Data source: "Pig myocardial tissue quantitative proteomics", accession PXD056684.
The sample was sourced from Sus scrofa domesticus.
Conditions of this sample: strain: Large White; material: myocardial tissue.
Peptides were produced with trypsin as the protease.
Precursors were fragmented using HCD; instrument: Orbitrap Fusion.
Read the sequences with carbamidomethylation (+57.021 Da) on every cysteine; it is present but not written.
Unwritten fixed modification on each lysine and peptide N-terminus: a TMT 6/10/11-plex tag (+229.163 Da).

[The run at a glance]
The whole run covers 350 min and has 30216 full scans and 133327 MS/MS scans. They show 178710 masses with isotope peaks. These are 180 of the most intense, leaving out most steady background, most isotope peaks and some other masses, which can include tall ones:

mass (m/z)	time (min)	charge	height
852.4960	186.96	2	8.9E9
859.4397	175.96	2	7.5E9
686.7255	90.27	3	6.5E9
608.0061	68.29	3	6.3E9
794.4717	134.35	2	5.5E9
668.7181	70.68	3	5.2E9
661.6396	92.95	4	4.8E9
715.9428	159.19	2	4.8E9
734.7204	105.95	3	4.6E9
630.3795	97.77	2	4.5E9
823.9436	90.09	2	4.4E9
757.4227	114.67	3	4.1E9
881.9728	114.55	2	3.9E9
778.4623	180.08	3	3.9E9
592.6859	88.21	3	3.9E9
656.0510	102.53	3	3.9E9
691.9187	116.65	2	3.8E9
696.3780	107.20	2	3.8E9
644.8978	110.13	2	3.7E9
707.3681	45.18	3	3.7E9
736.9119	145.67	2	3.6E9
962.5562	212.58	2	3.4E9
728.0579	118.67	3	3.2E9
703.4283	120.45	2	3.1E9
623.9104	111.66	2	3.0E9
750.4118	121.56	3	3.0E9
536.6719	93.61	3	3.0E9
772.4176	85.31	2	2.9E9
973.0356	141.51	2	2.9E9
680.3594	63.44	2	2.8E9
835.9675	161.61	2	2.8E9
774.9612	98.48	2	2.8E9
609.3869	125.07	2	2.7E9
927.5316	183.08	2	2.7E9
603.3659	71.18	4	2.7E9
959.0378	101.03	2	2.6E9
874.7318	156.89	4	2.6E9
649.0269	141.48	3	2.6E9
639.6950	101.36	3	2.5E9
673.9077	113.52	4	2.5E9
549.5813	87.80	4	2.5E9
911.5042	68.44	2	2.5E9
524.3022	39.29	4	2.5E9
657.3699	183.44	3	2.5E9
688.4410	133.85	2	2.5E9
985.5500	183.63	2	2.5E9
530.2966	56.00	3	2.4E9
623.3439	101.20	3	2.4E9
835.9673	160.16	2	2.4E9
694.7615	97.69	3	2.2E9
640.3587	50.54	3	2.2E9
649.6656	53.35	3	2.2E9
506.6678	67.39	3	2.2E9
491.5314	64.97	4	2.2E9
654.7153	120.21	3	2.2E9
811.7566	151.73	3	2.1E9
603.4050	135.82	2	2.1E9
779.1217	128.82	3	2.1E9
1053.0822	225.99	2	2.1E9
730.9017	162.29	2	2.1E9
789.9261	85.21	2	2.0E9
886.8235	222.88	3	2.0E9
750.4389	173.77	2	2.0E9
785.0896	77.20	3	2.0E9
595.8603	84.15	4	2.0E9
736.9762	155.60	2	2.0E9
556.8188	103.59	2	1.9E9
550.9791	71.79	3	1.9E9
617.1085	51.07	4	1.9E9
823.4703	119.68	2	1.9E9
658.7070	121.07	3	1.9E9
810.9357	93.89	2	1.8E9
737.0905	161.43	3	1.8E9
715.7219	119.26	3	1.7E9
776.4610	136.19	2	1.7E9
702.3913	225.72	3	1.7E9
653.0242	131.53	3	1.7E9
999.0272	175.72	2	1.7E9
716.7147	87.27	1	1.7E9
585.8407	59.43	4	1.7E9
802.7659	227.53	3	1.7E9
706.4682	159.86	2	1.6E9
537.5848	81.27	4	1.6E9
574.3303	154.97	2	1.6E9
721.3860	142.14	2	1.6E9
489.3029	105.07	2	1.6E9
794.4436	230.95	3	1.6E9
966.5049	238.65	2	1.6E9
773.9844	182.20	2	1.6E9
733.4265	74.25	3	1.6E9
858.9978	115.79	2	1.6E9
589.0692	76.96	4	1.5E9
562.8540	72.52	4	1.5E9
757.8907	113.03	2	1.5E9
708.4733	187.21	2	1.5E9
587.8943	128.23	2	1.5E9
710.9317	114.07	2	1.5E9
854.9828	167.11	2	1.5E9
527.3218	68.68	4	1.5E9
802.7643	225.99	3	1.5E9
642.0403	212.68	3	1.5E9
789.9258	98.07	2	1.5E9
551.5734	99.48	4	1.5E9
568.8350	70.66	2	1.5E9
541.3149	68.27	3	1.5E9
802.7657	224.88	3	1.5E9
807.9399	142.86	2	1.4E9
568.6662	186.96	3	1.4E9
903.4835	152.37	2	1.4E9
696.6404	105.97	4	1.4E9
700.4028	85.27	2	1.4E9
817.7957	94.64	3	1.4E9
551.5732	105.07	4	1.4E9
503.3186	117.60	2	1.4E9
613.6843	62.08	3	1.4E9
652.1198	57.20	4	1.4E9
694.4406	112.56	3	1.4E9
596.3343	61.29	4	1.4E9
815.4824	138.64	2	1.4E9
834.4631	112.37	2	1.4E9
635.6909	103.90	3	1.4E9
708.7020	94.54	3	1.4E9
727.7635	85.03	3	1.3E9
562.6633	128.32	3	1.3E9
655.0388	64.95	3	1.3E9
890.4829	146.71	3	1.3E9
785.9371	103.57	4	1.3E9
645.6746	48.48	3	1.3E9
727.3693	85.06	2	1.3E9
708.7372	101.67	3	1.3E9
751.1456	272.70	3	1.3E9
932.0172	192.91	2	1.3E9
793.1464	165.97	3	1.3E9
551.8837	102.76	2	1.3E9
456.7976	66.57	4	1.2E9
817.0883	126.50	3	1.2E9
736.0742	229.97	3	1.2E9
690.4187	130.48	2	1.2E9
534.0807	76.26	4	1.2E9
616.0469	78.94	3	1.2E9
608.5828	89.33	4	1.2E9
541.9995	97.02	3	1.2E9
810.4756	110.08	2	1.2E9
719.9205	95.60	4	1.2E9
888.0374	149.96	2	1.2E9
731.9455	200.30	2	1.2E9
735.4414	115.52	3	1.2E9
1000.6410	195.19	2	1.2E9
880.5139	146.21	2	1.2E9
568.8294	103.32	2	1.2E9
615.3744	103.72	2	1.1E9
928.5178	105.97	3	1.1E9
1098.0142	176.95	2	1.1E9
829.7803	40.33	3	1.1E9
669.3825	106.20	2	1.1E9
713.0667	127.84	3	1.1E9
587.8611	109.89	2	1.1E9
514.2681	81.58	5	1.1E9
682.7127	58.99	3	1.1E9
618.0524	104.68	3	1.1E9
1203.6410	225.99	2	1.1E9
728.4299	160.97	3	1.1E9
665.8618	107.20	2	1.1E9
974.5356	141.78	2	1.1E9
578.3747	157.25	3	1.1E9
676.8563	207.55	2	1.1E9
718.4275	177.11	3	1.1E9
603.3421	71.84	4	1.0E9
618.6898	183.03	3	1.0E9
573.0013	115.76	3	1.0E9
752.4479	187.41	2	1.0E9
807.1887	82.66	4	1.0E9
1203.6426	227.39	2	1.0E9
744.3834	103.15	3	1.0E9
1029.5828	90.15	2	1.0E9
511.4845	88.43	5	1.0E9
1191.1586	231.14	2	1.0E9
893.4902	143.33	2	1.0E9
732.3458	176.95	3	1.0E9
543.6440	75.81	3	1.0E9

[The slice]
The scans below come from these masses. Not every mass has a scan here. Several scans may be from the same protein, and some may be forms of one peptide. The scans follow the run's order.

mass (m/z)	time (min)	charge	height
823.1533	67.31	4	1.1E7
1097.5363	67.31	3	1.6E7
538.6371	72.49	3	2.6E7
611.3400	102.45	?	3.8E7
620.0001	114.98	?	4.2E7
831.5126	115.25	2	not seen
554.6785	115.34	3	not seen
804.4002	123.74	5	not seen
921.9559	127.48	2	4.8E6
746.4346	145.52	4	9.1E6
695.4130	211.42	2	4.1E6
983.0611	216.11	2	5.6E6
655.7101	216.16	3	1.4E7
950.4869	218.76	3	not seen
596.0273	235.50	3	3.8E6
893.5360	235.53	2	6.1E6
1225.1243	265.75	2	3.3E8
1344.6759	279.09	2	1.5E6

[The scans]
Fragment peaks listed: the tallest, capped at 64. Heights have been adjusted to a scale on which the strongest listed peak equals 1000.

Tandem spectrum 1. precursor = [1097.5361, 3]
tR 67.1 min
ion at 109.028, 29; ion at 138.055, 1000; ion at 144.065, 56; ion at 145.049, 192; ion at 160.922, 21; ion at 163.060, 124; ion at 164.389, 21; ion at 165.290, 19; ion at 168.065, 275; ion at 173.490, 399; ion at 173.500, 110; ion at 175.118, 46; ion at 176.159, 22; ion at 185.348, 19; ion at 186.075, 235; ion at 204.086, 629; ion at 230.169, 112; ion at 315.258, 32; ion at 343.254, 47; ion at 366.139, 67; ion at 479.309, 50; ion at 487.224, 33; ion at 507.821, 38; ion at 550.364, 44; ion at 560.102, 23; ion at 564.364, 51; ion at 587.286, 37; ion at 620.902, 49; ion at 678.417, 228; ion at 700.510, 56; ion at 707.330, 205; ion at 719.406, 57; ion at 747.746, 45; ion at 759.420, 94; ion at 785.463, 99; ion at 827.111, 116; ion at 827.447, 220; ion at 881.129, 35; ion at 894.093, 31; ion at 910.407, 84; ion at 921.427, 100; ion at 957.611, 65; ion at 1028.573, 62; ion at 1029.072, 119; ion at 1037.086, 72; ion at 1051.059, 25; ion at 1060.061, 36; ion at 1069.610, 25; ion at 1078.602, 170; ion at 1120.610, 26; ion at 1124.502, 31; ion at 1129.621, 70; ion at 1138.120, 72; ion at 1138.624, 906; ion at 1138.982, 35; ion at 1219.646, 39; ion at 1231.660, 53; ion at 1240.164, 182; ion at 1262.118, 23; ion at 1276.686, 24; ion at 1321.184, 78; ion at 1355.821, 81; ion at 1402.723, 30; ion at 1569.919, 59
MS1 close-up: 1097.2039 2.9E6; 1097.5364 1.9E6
Top hit: IKQEGILDVDGASN(+1216.42)R selected as M+1 - fairly high
Ion assignments: 138.055 ox HexNAc fragment, 144.065 ox HexNAc fragment, 168.065 ox HexNAc-2H2O, 175.118 y1, 186.075 ox HexNAc-H2O, 204.086 ox HexNAc, 230.169 intact tag, 315.258 a1, 343.254 b1, 366.139 ox HexHexNAc, 479.309 b4++, 487.224 y5-NH3, 507.821 b5++, 564.364 b6++, 620.902 b7++, 678.417 b8++, 700.510 b2, 759.420 Y1+++, 785.463 b10++, 827.111 Y2+++, 827.447 Y2+++ M+1, 881.129 Y3+++, 957.611 b4, 1037.086 Y0++, 1138.624 Y1++, 1240.164 Y2++, 1321.184 Y3++, 1355.821 b8, 1569.919 b10

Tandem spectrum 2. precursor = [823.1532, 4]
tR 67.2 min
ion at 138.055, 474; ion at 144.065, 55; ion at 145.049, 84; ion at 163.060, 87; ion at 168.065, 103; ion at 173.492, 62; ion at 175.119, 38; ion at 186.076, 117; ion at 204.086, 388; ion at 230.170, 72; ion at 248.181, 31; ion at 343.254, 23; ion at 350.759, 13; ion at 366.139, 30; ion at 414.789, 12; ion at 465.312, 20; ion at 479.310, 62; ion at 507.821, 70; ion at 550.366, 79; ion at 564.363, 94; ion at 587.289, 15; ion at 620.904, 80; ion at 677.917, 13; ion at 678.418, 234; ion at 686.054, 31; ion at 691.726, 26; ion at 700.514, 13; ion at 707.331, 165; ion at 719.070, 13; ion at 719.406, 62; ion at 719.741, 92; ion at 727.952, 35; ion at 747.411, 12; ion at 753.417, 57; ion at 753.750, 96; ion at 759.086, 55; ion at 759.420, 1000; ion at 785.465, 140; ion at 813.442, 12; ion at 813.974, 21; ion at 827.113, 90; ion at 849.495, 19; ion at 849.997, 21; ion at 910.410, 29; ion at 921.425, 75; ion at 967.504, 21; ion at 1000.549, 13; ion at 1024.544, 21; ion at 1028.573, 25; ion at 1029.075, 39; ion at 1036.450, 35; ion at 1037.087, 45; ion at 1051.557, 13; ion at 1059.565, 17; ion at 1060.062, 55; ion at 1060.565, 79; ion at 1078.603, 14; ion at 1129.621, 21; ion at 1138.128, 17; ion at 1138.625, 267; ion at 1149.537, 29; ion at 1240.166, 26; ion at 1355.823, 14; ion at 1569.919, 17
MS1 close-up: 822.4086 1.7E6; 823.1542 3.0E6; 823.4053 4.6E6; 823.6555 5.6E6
Top hit: IKQEGILDVDGASN(+1216.42)R - fairly high
Ion assignments: 138.055 ox HexNAc fragment, 144.065 ox HexNAc fragment, 168.065 ox HexNAc-2H2O, 175.119 y1, 186.076 ox HexNAc-H2O, 204.086 ox HexNAc, 230.170 intact tag, 343.254 b1, 350.759 b2++, 366.139 ox HexHexNAc, 414.789 b3++, 479.310 b4++, 507.821 b5++, 564.363 b6++, 620.904 b7++, 678.418 b8++, 691.726 Y0+++, 700.514 b2, 727.952 b9++, 759.420 Y1+++, 785.465 b10++, 813.974 b11++, 827.113 Y2+++, 849.495 b12++, 849.997 b12++ M+1, 1037.087 Y0++, 1138.625 Y1++, 1240.166 Y2++, 1355.823 b8, 1569.919 b10

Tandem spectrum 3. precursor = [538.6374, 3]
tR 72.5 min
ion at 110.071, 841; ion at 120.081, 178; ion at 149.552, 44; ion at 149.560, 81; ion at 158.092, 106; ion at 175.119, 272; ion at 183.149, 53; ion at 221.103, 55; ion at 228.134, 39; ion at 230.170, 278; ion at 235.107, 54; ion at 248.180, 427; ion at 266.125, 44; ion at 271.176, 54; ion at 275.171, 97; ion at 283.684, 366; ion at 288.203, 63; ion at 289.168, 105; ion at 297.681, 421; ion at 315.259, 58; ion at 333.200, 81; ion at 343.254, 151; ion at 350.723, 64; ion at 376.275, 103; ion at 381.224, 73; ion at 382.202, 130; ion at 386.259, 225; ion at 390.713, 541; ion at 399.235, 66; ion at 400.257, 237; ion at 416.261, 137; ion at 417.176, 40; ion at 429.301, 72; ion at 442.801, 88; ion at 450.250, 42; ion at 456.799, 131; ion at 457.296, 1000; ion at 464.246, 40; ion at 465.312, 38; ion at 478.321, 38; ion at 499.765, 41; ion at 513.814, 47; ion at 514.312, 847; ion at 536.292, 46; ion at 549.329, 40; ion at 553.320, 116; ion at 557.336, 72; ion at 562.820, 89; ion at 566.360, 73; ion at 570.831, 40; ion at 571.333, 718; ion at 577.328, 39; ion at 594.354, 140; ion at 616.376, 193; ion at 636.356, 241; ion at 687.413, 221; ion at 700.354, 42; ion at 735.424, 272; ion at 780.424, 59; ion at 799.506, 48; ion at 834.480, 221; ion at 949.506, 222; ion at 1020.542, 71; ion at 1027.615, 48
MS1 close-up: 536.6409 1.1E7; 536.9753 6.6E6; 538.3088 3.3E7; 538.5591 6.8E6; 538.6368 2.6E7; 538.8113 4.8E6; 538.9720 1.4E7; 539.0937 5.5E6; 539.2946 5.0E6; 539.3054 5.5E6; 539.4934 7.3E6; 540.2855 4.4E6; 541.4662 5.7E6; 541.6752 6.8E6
Top hit: INHADFATVQLR - high
Ion assignments: 110.071 immonium H, 120.081 immonium F, 158.092 y1-NH3, 175.119 y1, 228.134 int VQ, 230.170 intact tag, 271.176 y2-NH3, 288.203 y2, 289.168 b3-NH3++, 297.681 b3++, 315.259 a1, 333.200 b4++, 343.254 b1, 382.202 b5-NH3++, 390.713 b5++, 399.235 y3-NH3, 416.261 y3, 429.301 a2, 457.296 b2, 464.246 b6++, 499.765 b7++, 566.360 a3, 577.328 b3-NH3, 594.354 b3, 616.376 y5, 687.413 y6, 780.424 b5, 834.480 y7, 949.506 y8, 1020.542 y9

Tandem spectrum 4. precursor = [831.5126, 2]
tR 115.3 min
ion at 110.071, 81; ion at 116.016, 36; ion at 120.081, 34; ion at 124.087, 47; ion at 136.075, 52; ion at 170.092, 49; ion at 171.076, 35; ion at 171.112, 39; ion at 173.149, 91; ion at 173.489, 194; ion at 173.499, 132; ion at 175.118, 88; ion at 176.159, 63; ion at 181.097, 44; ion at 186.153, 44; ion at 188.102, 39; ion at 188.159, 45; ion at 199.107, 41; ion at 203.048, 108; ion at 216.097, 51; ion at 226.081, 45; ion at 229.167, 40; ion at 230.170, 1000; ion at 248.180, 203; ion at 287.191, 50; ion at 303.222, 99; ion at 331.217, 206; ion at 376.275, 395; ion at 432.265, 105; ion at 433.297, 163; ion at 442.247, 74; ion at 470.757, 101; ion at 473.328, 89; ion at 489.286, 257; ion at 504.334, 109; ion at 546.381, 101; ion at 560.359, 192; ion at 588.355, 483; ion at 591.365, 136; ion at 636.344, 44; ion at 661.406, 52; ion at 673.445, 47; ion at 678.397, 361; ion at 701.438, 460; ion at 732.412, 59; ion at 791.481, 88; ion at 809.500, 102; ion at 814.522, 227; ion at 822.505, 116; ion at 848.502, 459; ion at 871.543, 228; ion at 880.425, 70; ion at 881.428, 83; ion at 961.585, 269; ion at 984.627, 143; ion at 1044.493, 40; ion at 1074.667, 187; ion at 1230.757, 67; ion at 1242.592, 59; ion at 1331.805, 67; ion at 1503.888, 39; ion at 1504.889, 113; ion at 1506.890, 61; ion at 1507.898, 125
Top hit: TTGVLLGISSQK - high
Ion assignments: 171.112 int LG, 188.102 int SQ-CO, 216.097 int SQ, 230.170 intact tag, 303.222 a1, 331.217 b1, 376.275 y1, 432.265 b2, 489.286 b3, 504.334 y2, 560.359 a4, 588.355 b4, 591.365 y3, 673.445 a5, 678.397 y4, 701.438 b5, 791.481 y5, 814.522 b6, 822.505 p-H2O++, 848.502 y6, 871.543 b7, 961.585 y7, 984.627 b8, 1074.667 y8, 1230.757 y10, 1331.805 y11

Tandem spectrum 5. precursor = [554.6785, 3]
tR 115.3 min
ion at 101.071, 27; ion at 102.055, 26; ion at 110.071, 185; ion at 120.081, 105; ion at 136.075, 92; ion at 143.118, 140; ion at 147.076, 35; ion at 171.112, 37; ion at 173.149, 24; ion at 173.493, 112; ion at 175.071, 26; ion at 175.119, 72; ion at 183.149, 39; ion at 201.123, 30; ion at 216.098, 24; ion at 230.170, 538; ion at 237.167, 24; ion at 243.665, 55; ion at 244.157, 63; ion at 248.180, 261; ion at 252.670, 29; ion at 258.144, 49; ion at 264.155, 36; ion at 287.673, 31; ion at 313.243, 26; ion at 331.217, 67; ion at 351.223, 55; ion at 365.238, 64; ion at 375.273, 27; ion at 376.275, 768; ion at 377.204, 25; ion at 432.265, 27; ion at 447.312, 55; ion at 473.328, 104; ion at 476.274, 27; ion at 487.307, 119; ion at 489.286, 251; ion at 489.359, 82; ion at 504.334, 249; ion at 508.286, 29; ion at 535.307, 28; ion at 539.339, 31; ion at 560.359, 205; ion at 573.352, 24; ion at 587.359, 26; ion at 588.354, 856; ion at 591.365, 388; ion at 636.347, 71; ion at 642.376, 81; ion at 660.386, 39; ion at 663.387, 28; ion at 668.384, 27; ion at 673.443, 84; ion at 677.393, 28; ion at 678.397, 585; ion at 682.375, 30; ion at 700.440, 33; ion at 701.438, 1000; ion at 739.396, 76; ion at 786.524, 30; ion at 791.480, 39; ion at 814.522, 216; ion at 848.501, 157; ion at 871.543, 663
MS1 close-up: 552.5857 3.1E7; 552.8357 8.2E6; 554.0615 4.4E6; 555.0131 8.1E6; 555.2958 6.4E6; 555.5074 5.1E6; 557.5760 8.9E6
The same neutral mass as scan 4, in a different charge state and at about the same time. Recurring here: scan 4's b6, b7, y1, y2, y3, y4, y5 and y6.
Top hit: TTGVLLGISSQK - high
Ion assignments: 101.071 immonium Q, 143.118 int LG-CO, 147.076 int SS-CO, 171.112 int LG, 175.071 int SS, 201.123 int IS, 216.098 int SQ, 230.170 intact tag, 244.157 y2-NH3++, 252.670 y2++, 258.144 int TGV, 287.673 y3-NH3++, 331.217 b1, 376.275 y1, 432.265 b2, 487.307 y2-NH3, 489.286 b3, 504.334 y2, 560.359 a4, 573.352 y3-H2O, 588.354 b4, 591.365 y3, 660.386 y4-H2O, 673.443 a5, 678.397 y4, 701.438 b5, 786.524 a6, 791.480 y5, 814.522 b6, 848.501 y6, 871.543 b7

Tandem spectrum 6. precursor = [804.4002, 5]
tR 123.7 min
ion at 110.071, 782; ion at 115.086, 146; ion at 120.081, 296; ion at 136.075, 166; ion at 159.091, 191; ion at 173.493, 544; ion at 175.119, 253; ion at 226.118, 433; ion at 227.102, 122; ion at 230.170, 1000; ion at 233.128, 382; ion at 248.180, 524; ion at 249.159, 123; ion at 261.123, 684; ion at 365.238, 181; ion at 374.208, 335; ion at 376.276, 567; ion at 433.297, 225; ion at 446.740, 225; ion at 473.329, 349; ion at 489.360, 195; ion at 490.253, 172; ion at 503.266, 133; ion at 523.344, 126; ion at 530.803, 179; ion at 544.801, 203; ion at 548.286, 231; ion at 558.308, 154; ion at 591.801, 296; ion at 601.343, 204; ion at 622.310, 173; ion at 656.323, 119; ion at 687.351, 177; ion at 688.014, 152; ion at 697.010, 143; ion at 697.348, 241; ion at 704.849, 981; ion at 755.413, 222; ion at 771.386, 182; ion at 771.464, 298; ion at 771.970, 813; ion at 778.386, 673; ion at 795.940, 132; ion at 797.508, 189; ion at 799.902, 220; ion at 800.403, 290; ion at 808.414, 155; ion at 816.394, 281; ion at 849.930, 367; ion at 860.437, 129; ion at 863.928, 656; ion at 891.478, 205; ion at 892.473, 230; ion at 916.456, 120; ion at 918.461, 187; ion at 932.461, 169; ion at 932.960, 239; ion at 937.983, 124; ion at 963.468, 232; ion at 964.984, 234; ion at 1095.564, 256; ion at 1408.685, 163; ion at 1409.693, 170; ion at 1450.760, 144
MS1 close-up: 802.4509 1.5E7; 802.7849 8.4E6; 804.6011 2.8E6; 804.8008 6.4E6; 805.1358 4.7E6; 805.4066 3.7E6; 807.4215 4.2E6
Top hit: GAAEPDLDPSPGKPEMAESDPGERNYDNMLK - low
Ion assignments: 136.075 immonium Y, 230.170 intact tag, 376.276 y1, 489.360 y2, 490.253 y10+++, 558.308 b4, 1409.693 y21-H2O++

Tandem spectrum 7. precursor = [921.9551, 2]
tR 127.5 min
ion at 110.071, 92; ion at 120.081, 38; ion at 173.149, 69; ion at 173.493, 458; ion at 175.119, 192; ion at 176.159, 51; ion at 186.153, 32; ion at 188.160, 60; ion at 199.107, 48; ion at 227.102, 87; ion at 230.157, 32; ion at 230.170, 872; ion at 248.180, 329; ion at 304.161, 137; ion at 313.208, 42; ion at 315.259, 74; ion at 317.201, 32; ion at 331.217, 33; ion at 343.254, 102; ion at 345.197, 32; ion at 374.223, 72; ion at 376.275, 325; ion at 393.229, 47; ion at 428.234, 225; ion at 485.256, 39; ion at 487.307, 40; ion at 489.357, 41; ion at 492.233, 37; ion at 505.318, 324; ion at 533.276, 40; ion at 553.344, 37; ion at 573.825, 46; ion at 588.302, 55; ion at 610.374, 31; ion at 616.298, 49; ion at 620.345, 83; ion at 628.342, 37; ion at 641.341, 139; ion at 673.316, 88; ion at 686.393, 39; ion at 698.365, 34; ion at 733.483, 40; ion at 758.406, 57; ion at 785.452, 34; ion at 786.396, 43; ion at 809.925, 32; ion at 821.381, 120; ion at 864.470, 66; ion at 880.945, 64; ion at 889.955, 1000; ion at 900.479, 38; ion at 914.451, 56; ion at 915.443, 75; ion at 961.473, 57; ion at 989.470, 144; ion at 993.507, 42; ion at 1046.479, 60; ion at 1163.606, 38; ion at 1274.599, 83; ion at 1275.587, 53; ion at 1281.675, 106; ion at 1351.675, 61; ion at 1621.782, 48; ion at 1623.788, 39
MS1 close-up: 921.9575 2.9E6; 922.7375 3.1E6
Top hit: M(+15.99)DGMGIEMIDEK - fairly high
Ion assignments: 230.170 intact tag, 376.275 y1, 428.234 b2-CH4SO, 485.256 b3-CH4SO, 487.307 y2-H2O, 492.233 b2, 505.318 y2, 616.298 b4-CH4SO, 620.345 y3, 673.316 b5-CH4SO, 786.396 b6-CH4SO, 864.470 y5, 889.955 p-CH4SO++, 915.443 b7-CH4SO, 993.507 y6, 1046.479 b8-CH4SO, 1163.606 y8, 1274.599 b10-CH4SO, 1351.675 y10

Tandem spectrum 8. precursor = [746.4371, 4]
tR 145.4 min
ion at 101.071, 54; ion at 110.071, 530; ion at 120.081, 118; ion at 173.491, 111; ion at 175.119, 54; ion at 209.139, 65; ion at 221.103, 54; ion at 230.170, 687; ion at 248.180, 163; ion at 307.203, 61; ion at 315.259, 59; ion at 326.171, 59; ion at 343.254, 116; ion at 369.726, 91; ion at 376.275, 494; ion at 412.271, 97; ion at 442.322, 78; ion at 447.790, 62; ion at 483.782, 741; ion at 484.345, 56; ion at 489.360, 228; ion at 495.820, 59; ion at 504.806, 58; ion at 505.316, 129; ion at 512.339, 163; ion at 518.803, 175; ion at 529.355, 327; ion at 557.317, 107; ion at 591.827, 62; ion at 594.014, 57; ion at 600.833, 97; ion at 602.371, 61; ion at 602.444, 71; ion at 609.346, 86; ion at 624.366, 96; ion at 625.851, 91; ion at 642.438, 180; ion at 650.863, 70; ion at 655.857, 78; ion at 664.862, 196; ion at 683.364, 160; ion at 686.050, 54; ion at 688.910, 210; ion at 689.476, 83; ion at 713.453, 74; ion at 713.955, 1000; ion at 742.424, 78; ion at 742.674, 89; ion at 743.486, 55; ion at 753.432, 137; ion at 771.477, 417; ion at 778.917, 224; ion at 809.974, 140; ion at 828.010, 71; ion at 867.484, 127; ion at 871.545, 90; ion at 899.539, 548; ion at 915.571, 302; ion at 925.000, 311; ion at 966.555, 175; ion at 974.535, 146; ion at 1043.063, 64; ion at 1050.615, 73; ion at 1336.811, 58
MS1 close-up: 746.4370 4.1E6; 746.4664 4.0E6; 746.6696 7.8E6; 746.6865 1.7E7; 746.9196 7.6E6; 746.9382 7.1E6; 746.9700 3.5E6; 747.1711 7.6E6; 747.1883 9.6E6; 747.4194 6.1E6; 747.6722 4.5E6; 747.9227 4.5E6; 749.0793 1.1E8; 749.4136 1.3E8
Top hit: RPSAPIDFSQIDPGKPESILK - high
Ion assignments: 101.071 immonium Q, 120.081 immonium F, 230.170 intact tag, 326.171 int PID, 369.726 b5++, 376.275 y1, 483.782 b7++, 489.360 y2, 512.339 int PGK, 557.317 b8++, 591.827 b9-H2O++, 600.833 b9++, 602.444 y3, 624.366 b4-NH3, 655.857 b10-H2O++, 664.862 b10++, 689.476 y4, 713.955 y9++, 778.917 b12++, 828.010 y11++, 915.571 y6, 966.555 b7

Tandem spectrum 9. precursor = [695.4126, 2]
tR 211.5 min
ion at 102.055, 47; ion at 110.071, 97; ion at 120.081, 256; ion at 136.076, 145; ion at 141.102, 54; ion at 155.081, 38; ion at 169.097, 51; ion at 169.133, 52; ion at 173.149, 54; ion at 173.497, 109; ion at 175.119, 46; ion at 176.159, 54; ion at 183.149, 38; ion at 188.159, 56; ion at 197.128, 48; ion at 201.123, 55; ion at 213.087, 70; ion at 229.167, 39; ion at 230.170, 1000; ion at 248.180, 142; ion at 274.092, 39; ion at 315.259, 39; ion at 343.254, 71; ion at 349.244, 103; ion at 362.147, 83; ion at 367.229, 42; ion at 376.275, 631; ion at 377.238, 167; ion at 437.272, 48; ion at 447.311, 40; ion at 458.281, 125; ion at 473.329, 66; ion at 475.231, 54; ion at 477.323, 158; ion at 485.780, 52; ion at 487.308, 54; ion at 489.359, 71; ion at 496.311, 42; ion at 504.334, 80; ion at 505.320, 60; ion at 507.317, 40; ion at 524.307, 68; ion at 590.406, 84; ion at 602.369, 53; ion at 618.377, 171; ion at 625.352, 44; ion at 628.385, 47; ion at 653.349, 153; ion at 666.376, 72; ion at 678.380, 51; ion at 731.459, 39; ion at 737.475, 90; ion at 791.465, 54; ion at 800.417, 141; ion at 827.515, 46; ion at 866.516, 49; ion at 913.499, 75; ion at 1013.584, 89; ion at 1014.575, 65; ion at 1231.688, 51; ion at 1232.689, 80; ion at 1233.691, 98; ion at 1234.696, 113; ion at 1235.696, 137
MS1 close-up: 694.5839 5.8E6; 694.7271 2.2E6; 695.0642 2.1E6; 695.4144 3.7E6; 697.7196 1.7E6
Top hit: FFEFLTK - high
Ion assignments: 102.055 immonium E, 120.081 immonium F, 230.170 intact tag, 349.244 a1, 376.275 y1, 377.238 b1, 477.323 y2, 496.311 a2, 524.307 b2, 590.406 y3, 625.352 a3, 653.349 b3, 737.475 y4, 800.417 b4, 866.516 y5, 913.499 b5, 1013.584 y6

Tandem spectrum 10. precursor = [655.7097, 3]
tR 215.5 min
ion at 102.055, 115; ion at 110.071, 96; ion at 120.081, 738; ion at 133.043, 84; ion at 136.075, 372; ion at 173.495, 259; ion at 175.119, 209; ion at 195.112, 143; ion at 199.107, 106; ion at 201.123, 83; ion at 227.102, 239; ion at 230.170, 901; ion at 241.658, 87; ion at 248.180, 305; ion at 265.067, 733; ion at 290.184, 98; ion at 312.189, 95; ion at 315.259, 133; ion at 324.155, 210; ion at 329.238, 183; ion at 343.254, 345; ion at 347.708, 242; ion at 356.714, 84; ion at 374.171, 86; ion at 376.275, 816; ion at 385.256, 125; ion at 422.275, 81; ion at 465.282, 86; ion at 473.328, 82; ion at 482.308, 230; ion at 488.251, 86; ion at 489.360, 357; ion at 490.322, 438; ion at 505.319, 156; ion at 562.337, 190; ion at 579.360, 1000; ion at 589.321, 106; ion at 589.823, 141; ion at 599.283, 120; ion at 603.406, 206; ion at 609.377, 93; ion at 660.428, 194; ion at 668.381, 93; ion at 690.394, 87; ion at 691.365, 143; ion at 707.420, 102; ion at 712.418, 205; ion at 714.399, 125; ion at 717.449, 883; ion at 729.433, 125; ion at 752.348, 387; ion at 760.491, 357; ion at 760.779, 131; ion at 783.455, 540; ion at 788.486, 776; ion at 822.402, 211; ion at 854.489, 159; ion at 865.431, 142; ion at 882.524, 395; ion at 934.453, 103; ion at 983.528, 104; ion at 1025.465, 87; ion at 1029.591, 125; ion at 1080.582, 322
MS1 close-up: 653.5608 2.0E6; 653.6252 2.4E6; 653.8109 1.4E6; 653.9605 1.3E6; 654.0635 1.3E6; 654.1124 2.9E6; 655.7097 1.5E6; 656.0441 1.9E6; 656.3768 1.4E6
Top hit: LFIGGAPPEFQPPPLR - high
Ion assignments: 102.055 immonium E, 120.081 immonium F, 175.119 y1, 195.112 int PP, 199.107 int PE-CO, 227.102 int PE, 230.170 intact tag, 241.658 y4++, 290.184 y5++, 315.259 a1, 324.155 int PPE, 343.254 b1, 374.171 int PEF, 385.256 y3, 465.282 y4-NH3, 482.308 y4, 490.322 b2, 562.337 y5-NH3, 579.360 y5, 589.321 y10++, 589.823 y10++ M+1, 599.283 int PPEFQ, 603.406 b3, 660.428 b4, 690.394 y6-NH3, 707.420 y6, 717.449 b5, 760.491 a6, 788.486 b6, 854.489 y7, 983.528 y8, 1080.582 y9

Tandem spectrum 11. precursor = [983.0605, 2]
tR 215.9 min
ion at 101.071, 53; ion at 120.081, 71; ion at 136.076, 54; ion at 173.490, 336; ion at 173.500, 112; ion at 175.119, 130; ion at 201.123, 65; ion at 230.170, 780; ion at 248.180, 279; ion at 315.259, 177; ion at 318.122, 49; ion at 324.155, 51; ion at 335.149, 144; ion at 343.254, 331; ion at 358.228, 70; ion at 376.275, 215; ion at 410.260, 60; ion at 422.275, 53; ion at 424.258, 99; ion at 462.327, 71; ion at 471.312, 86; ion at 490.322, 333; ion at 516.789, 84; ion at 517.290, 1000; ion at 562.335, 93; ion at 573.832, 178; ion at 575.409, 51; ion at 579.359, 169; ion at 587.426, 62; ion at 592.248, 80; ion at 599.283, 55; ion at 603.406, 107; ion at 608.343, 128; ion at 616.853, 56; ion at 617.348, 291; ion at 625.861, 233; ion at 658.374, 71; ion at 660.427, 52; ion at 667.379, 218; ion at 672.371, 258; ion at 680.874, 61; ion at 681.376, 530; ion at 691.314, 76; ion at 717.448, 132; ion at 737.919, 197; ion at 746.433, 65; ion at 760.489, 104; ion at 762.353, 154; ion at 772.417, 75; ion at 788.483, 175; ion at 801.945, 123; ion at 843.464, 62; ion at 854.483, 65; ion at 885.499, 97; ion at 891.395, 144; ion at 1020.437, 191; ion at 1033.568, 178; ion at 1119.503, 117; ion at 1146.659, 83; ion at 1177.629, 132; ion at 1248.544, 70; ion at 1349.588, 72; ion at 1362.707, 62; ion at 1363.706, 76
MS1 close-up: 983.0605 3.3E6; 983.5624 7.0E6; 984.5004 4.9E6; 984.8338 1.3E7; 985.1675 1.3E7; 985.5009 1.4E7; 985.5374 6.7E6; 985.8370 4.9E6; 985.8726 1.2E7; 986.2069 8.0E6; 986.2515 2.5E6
The same neutral mass as scan 10, at another charge and at about the same time. Shared peaks include that scan's b2, b3, b4, b5, b6, y1, y5 and y7.
Top hit: LFIGGAPPEFQPPPLR - high
Ion assignments: 101.071 immonium Q, 120.081 immonium F, 175.119 y1, 230.170 intact tag, 315.259 a1, 324.155 int PPE, 343.254 b1, 462.327 a2, 490.322 b2, 562.335 y5-NH3, 575.409 a3, 579.359 y5, 599.283 int PPEFQ, 603.406 b3, 660.427 b4, 717.448 b5, 760.489 a6, 788.483 b6, 854.483 y7, 1177.629 y10, 1362.707 y13, 1363.706 y13 M+1

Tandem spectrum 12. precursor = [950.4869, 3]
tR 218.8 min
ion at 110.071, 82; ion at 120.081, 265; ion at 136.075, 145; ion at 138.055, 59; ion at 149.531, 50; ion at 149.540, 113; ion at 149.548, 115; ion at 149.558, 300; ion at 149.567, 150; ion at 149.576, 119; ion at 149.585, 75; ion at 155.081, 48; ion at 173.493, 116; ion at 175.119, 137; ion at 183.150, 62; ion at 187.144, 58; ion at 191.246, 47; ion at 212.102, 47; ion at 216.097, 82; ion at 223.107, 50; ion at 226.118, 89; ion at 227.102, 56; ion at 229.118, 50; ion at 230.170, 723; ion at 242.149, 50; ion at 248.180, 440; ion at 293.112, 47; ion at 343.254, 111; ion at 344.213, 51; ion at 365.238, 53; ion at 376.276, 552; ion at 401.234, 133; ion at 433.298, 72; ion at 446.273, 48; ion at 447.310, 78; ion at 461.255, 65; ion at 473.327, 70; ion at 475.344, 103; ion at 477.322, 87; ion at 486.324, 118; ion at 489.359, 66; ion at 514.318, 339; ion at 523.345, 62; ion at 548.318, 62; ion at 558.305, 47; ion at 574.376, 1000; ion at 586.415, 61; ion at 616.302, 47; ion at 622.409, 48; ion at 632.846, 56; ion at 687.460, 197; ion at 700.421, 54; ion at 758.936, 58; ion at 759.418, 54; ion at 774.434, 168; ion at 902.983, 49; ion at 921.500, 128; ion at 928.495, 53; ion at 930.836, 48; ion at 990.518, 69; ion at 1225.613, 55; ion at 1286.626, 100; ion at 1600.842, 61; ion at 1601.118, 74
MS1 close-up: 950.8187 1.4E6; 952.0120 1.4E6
Top hit: NGLPYFSYDLGSGDTNTMIPTK - fairly high
Ion assignments: 120.081 immonium F, 136.075 immonium Y, 216.097 int TN, 229.118 int DL, 230.170 intact tag, 344.213 b1, 376.276 y1, 401.234 b2, 477.322 y2, 486.324 a3, 514.318 b3, 574.376 y3, 687.460 y4, 774.434 b5, 921.500 b6, 990.518 b7-H2O, 1286.626 b9

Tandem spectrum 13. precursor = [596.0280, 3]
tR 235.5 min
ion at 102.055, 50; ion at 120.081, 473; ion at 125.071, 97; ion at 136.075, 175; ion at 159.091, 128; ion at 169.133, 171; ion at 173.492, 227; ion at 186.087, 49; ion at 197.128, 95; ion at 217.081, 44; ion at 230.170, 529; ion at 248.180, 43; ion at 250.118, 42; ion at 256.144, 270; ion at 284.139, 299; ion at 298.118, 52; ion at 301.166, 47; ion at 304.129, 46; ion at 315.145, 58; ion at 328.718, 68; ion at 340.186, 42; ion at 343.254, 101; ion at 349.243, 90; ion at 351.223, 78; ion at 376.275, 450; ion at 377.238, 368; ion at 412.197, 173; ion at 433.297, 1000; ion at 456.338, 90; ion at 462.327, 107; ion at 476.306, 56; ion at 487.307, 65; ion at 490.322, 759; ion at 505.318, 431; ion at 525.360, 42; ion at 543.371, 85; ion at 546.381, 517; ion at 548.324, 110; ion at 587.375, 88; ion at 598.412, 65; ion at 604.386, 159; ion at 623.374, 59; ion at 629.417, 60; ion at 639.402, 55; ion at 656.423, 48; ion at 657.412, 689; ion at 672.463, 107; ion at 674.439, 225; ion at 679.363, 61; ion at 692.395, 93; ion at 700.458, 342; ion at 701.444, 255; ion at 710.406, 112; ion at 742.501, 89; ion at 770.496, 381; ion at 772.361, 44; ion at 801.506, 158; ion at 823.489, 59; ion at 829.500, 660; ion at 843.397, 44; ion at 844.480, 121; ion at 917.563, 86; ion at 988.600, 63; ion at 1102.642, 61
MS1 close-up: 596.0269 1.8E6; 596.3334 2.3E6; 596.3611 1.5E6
Top hit: FLPLEPWQIGK - high
Ion assignments: 102.055 immonium E, 120.081 immonium F, 159.091 immonium W, 230.170 intact tag, 256.144 int PW-CO, 284.139 int PW, 315.145 int WQ, 340.186 int PLE, 349.243 a1, 376.275 y1, 377.238 b1, 412.197 int PWQ, 433.297 y2, 462.327 a2, 490.322 b2, 546.381 y3, 587.375 b3, 657.412 y4-NH3, 672.463 a4, 674.439 y4, 700.458 b4, 801.506 a5, 829.500 b5
Looks chimeric with: LLSNLFANYAGADTPVEK [z=4] - 456.338 b2, 505.318 y2, 543.371 b3, 604.386 y3, 701.444 y4, 770.496 b5, 917.563 b6, 988.600 b7, 1102.642 b8

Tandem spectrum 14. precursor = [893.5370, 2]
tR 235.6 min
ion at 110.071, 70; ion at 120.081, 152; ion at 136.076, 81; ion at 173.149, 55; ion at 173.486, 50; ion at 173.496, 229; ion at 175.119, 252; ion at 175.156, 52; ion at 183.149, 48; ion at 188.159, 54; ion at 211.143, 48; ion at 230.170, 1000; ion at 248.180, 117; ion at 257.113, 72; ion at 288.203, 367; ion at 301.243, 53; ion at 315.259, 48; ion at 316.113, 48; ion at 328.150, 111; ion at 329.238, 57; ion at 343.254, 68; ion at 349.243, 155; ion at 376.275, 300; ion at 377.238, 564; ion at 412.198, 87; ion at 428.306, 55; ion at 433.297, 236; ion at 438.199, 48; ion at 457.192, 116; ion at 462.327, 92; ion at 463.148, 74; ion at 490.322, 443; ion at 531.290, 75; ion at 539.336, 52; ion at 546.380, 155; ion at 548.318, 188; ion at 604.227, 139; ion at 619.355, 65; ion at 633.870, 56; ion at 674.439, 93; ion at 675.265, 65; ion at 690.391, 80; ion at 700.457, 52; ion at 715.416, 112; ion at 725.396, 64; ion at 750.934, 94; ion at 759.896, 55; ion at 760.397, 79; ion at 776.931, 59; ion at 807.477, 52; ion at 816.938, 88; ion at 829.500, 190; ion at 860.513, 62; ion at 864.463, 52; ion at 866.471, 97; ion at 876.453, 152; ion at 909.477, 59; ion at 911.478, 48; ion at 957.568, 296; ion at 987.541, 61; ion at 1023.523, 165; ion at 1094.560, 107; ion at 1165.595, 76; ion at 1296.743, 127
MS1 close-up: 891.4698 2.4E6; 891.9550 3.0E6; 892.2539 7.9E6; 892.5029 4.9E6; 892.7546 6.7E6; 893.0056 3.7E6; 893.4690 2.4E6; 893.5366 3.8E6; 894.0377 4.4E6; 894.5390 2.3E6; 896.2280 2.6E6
The same neutral mass as scan 13, at another charge and at about the same time. Shared peaks include scan 13's b1, b2, b4, b5, y1, y2, y3 and y4.
Top hit: FLPLEPWQIGK - high
Ion assignments: 120.081 immonium F, 230.170 intact tag, 349.243 a1, 376.275 y1, 377.238 b1, 412.198 int PWQ, 433.297 y2, 462.327 a2, 490.322 b2, 546.380 y3, 674.439 y4, 700.457 b4, 829.500 b5, 860.513 y5, 957.568 y6, 1296.743 y9

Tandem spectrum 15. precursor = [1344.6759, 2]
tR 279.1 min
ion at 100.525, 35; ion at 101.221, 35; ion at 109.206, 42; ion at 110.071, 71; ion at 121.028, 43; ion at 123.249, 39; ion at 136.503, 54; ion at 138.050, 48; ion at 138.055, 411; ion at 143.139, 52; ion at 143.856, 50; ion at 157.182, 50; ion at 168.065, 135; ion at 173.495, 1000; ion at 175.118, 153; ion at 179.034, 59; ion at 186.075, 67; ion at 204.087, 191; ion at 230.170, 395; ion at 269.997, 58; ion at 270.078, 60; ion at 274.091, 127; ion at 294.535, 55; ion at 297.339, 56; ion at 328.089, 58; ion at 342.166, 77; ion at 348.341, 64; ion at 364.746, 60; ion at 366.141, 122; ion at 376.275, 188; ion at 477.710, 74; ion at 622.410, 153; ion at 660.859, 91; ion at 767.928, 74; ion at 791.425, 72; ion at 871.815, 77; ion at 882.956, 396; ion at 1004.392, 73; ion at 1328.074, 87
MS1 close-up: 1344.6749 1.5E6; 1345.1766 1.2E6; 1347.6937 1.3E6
Top hit: no reliable match

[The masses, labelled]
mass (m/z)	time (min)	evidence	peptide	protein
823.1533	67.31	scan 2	IKQEGILDVDGASN(+1216.42)R	Laminin subunit alpha-2 (A0A8D1EP26)
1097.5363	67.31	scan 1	IKQEGILDVDGASN(+1216.42)R selected as M+1	Laminin subunit alpha-2 (A0A8D1EP26)
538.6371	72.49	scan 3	INHADFATVQLR	Laminin subunit alpha-2 (A0A8D1EP26)
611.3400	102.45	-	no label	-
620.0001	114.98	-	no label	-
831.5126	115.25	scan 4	TTGVLLGISSQK	Laminin subunit alpha-2 (A0A8D1EP26)
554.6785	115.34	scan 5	TTGVLLGISSQK	Laminin subunit alpha-2 (A0A8D1EP26)
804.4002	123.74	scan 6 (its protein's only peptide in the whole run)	GAAEPDLDPSPGKPEMAESDPGERNYDNMLK (uncertain)	SYCE3, if the peptide is right (rests on one peptide)
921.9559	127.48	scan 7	M(+15.99)DGMGIEMIDEK	Laminin subunit alpha-2 (A0A8D1EP26)
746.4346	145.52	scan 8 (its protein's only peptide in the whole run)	RPSAPIDFSQIDPGKPESILK	LRP chaperone MESD (A0A8D0N9H9) (rests on one peptide)
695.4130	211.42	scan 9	FFEFLTK	DDT
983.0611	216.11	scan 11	LFIGGAPPEFQPPPLR	Laminin subunit alpha-2 (A0A8D1EP26)
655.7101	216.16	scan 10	LFIGGAPPEFQPPPLR	Laminin subunit alpha-2 (A0A8D1EP26)
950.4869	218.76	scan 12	NGLPYFSYDLGSGDTNTMIPTK	Laminin subunit alpha-2 (A0A8D1EP26)
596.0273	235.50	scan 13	FLPLEPWQIGK	DDT
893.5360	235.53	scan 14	FLPLEPWQIGK	DDT
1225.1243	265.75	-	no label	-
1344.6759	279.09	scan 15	no label	-

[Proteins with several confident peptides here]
- Scans 1, 2, 3, 4, 5, 7, 10, 11 and 12: 6 peptides of Laminin subunit alpha-2 (A0A8D1EP26). These scans cover residues 2665-2680, 2814-2847, 2861-2875 and 2979-3002 of its 3128 residues.
- Scans 9, 13 and 14: 2 peptides of D-dopachrome decarboxylase (DDT, A0A8W4FG18). These scans cover residues 81-87 and 100-110 of its 118 residues.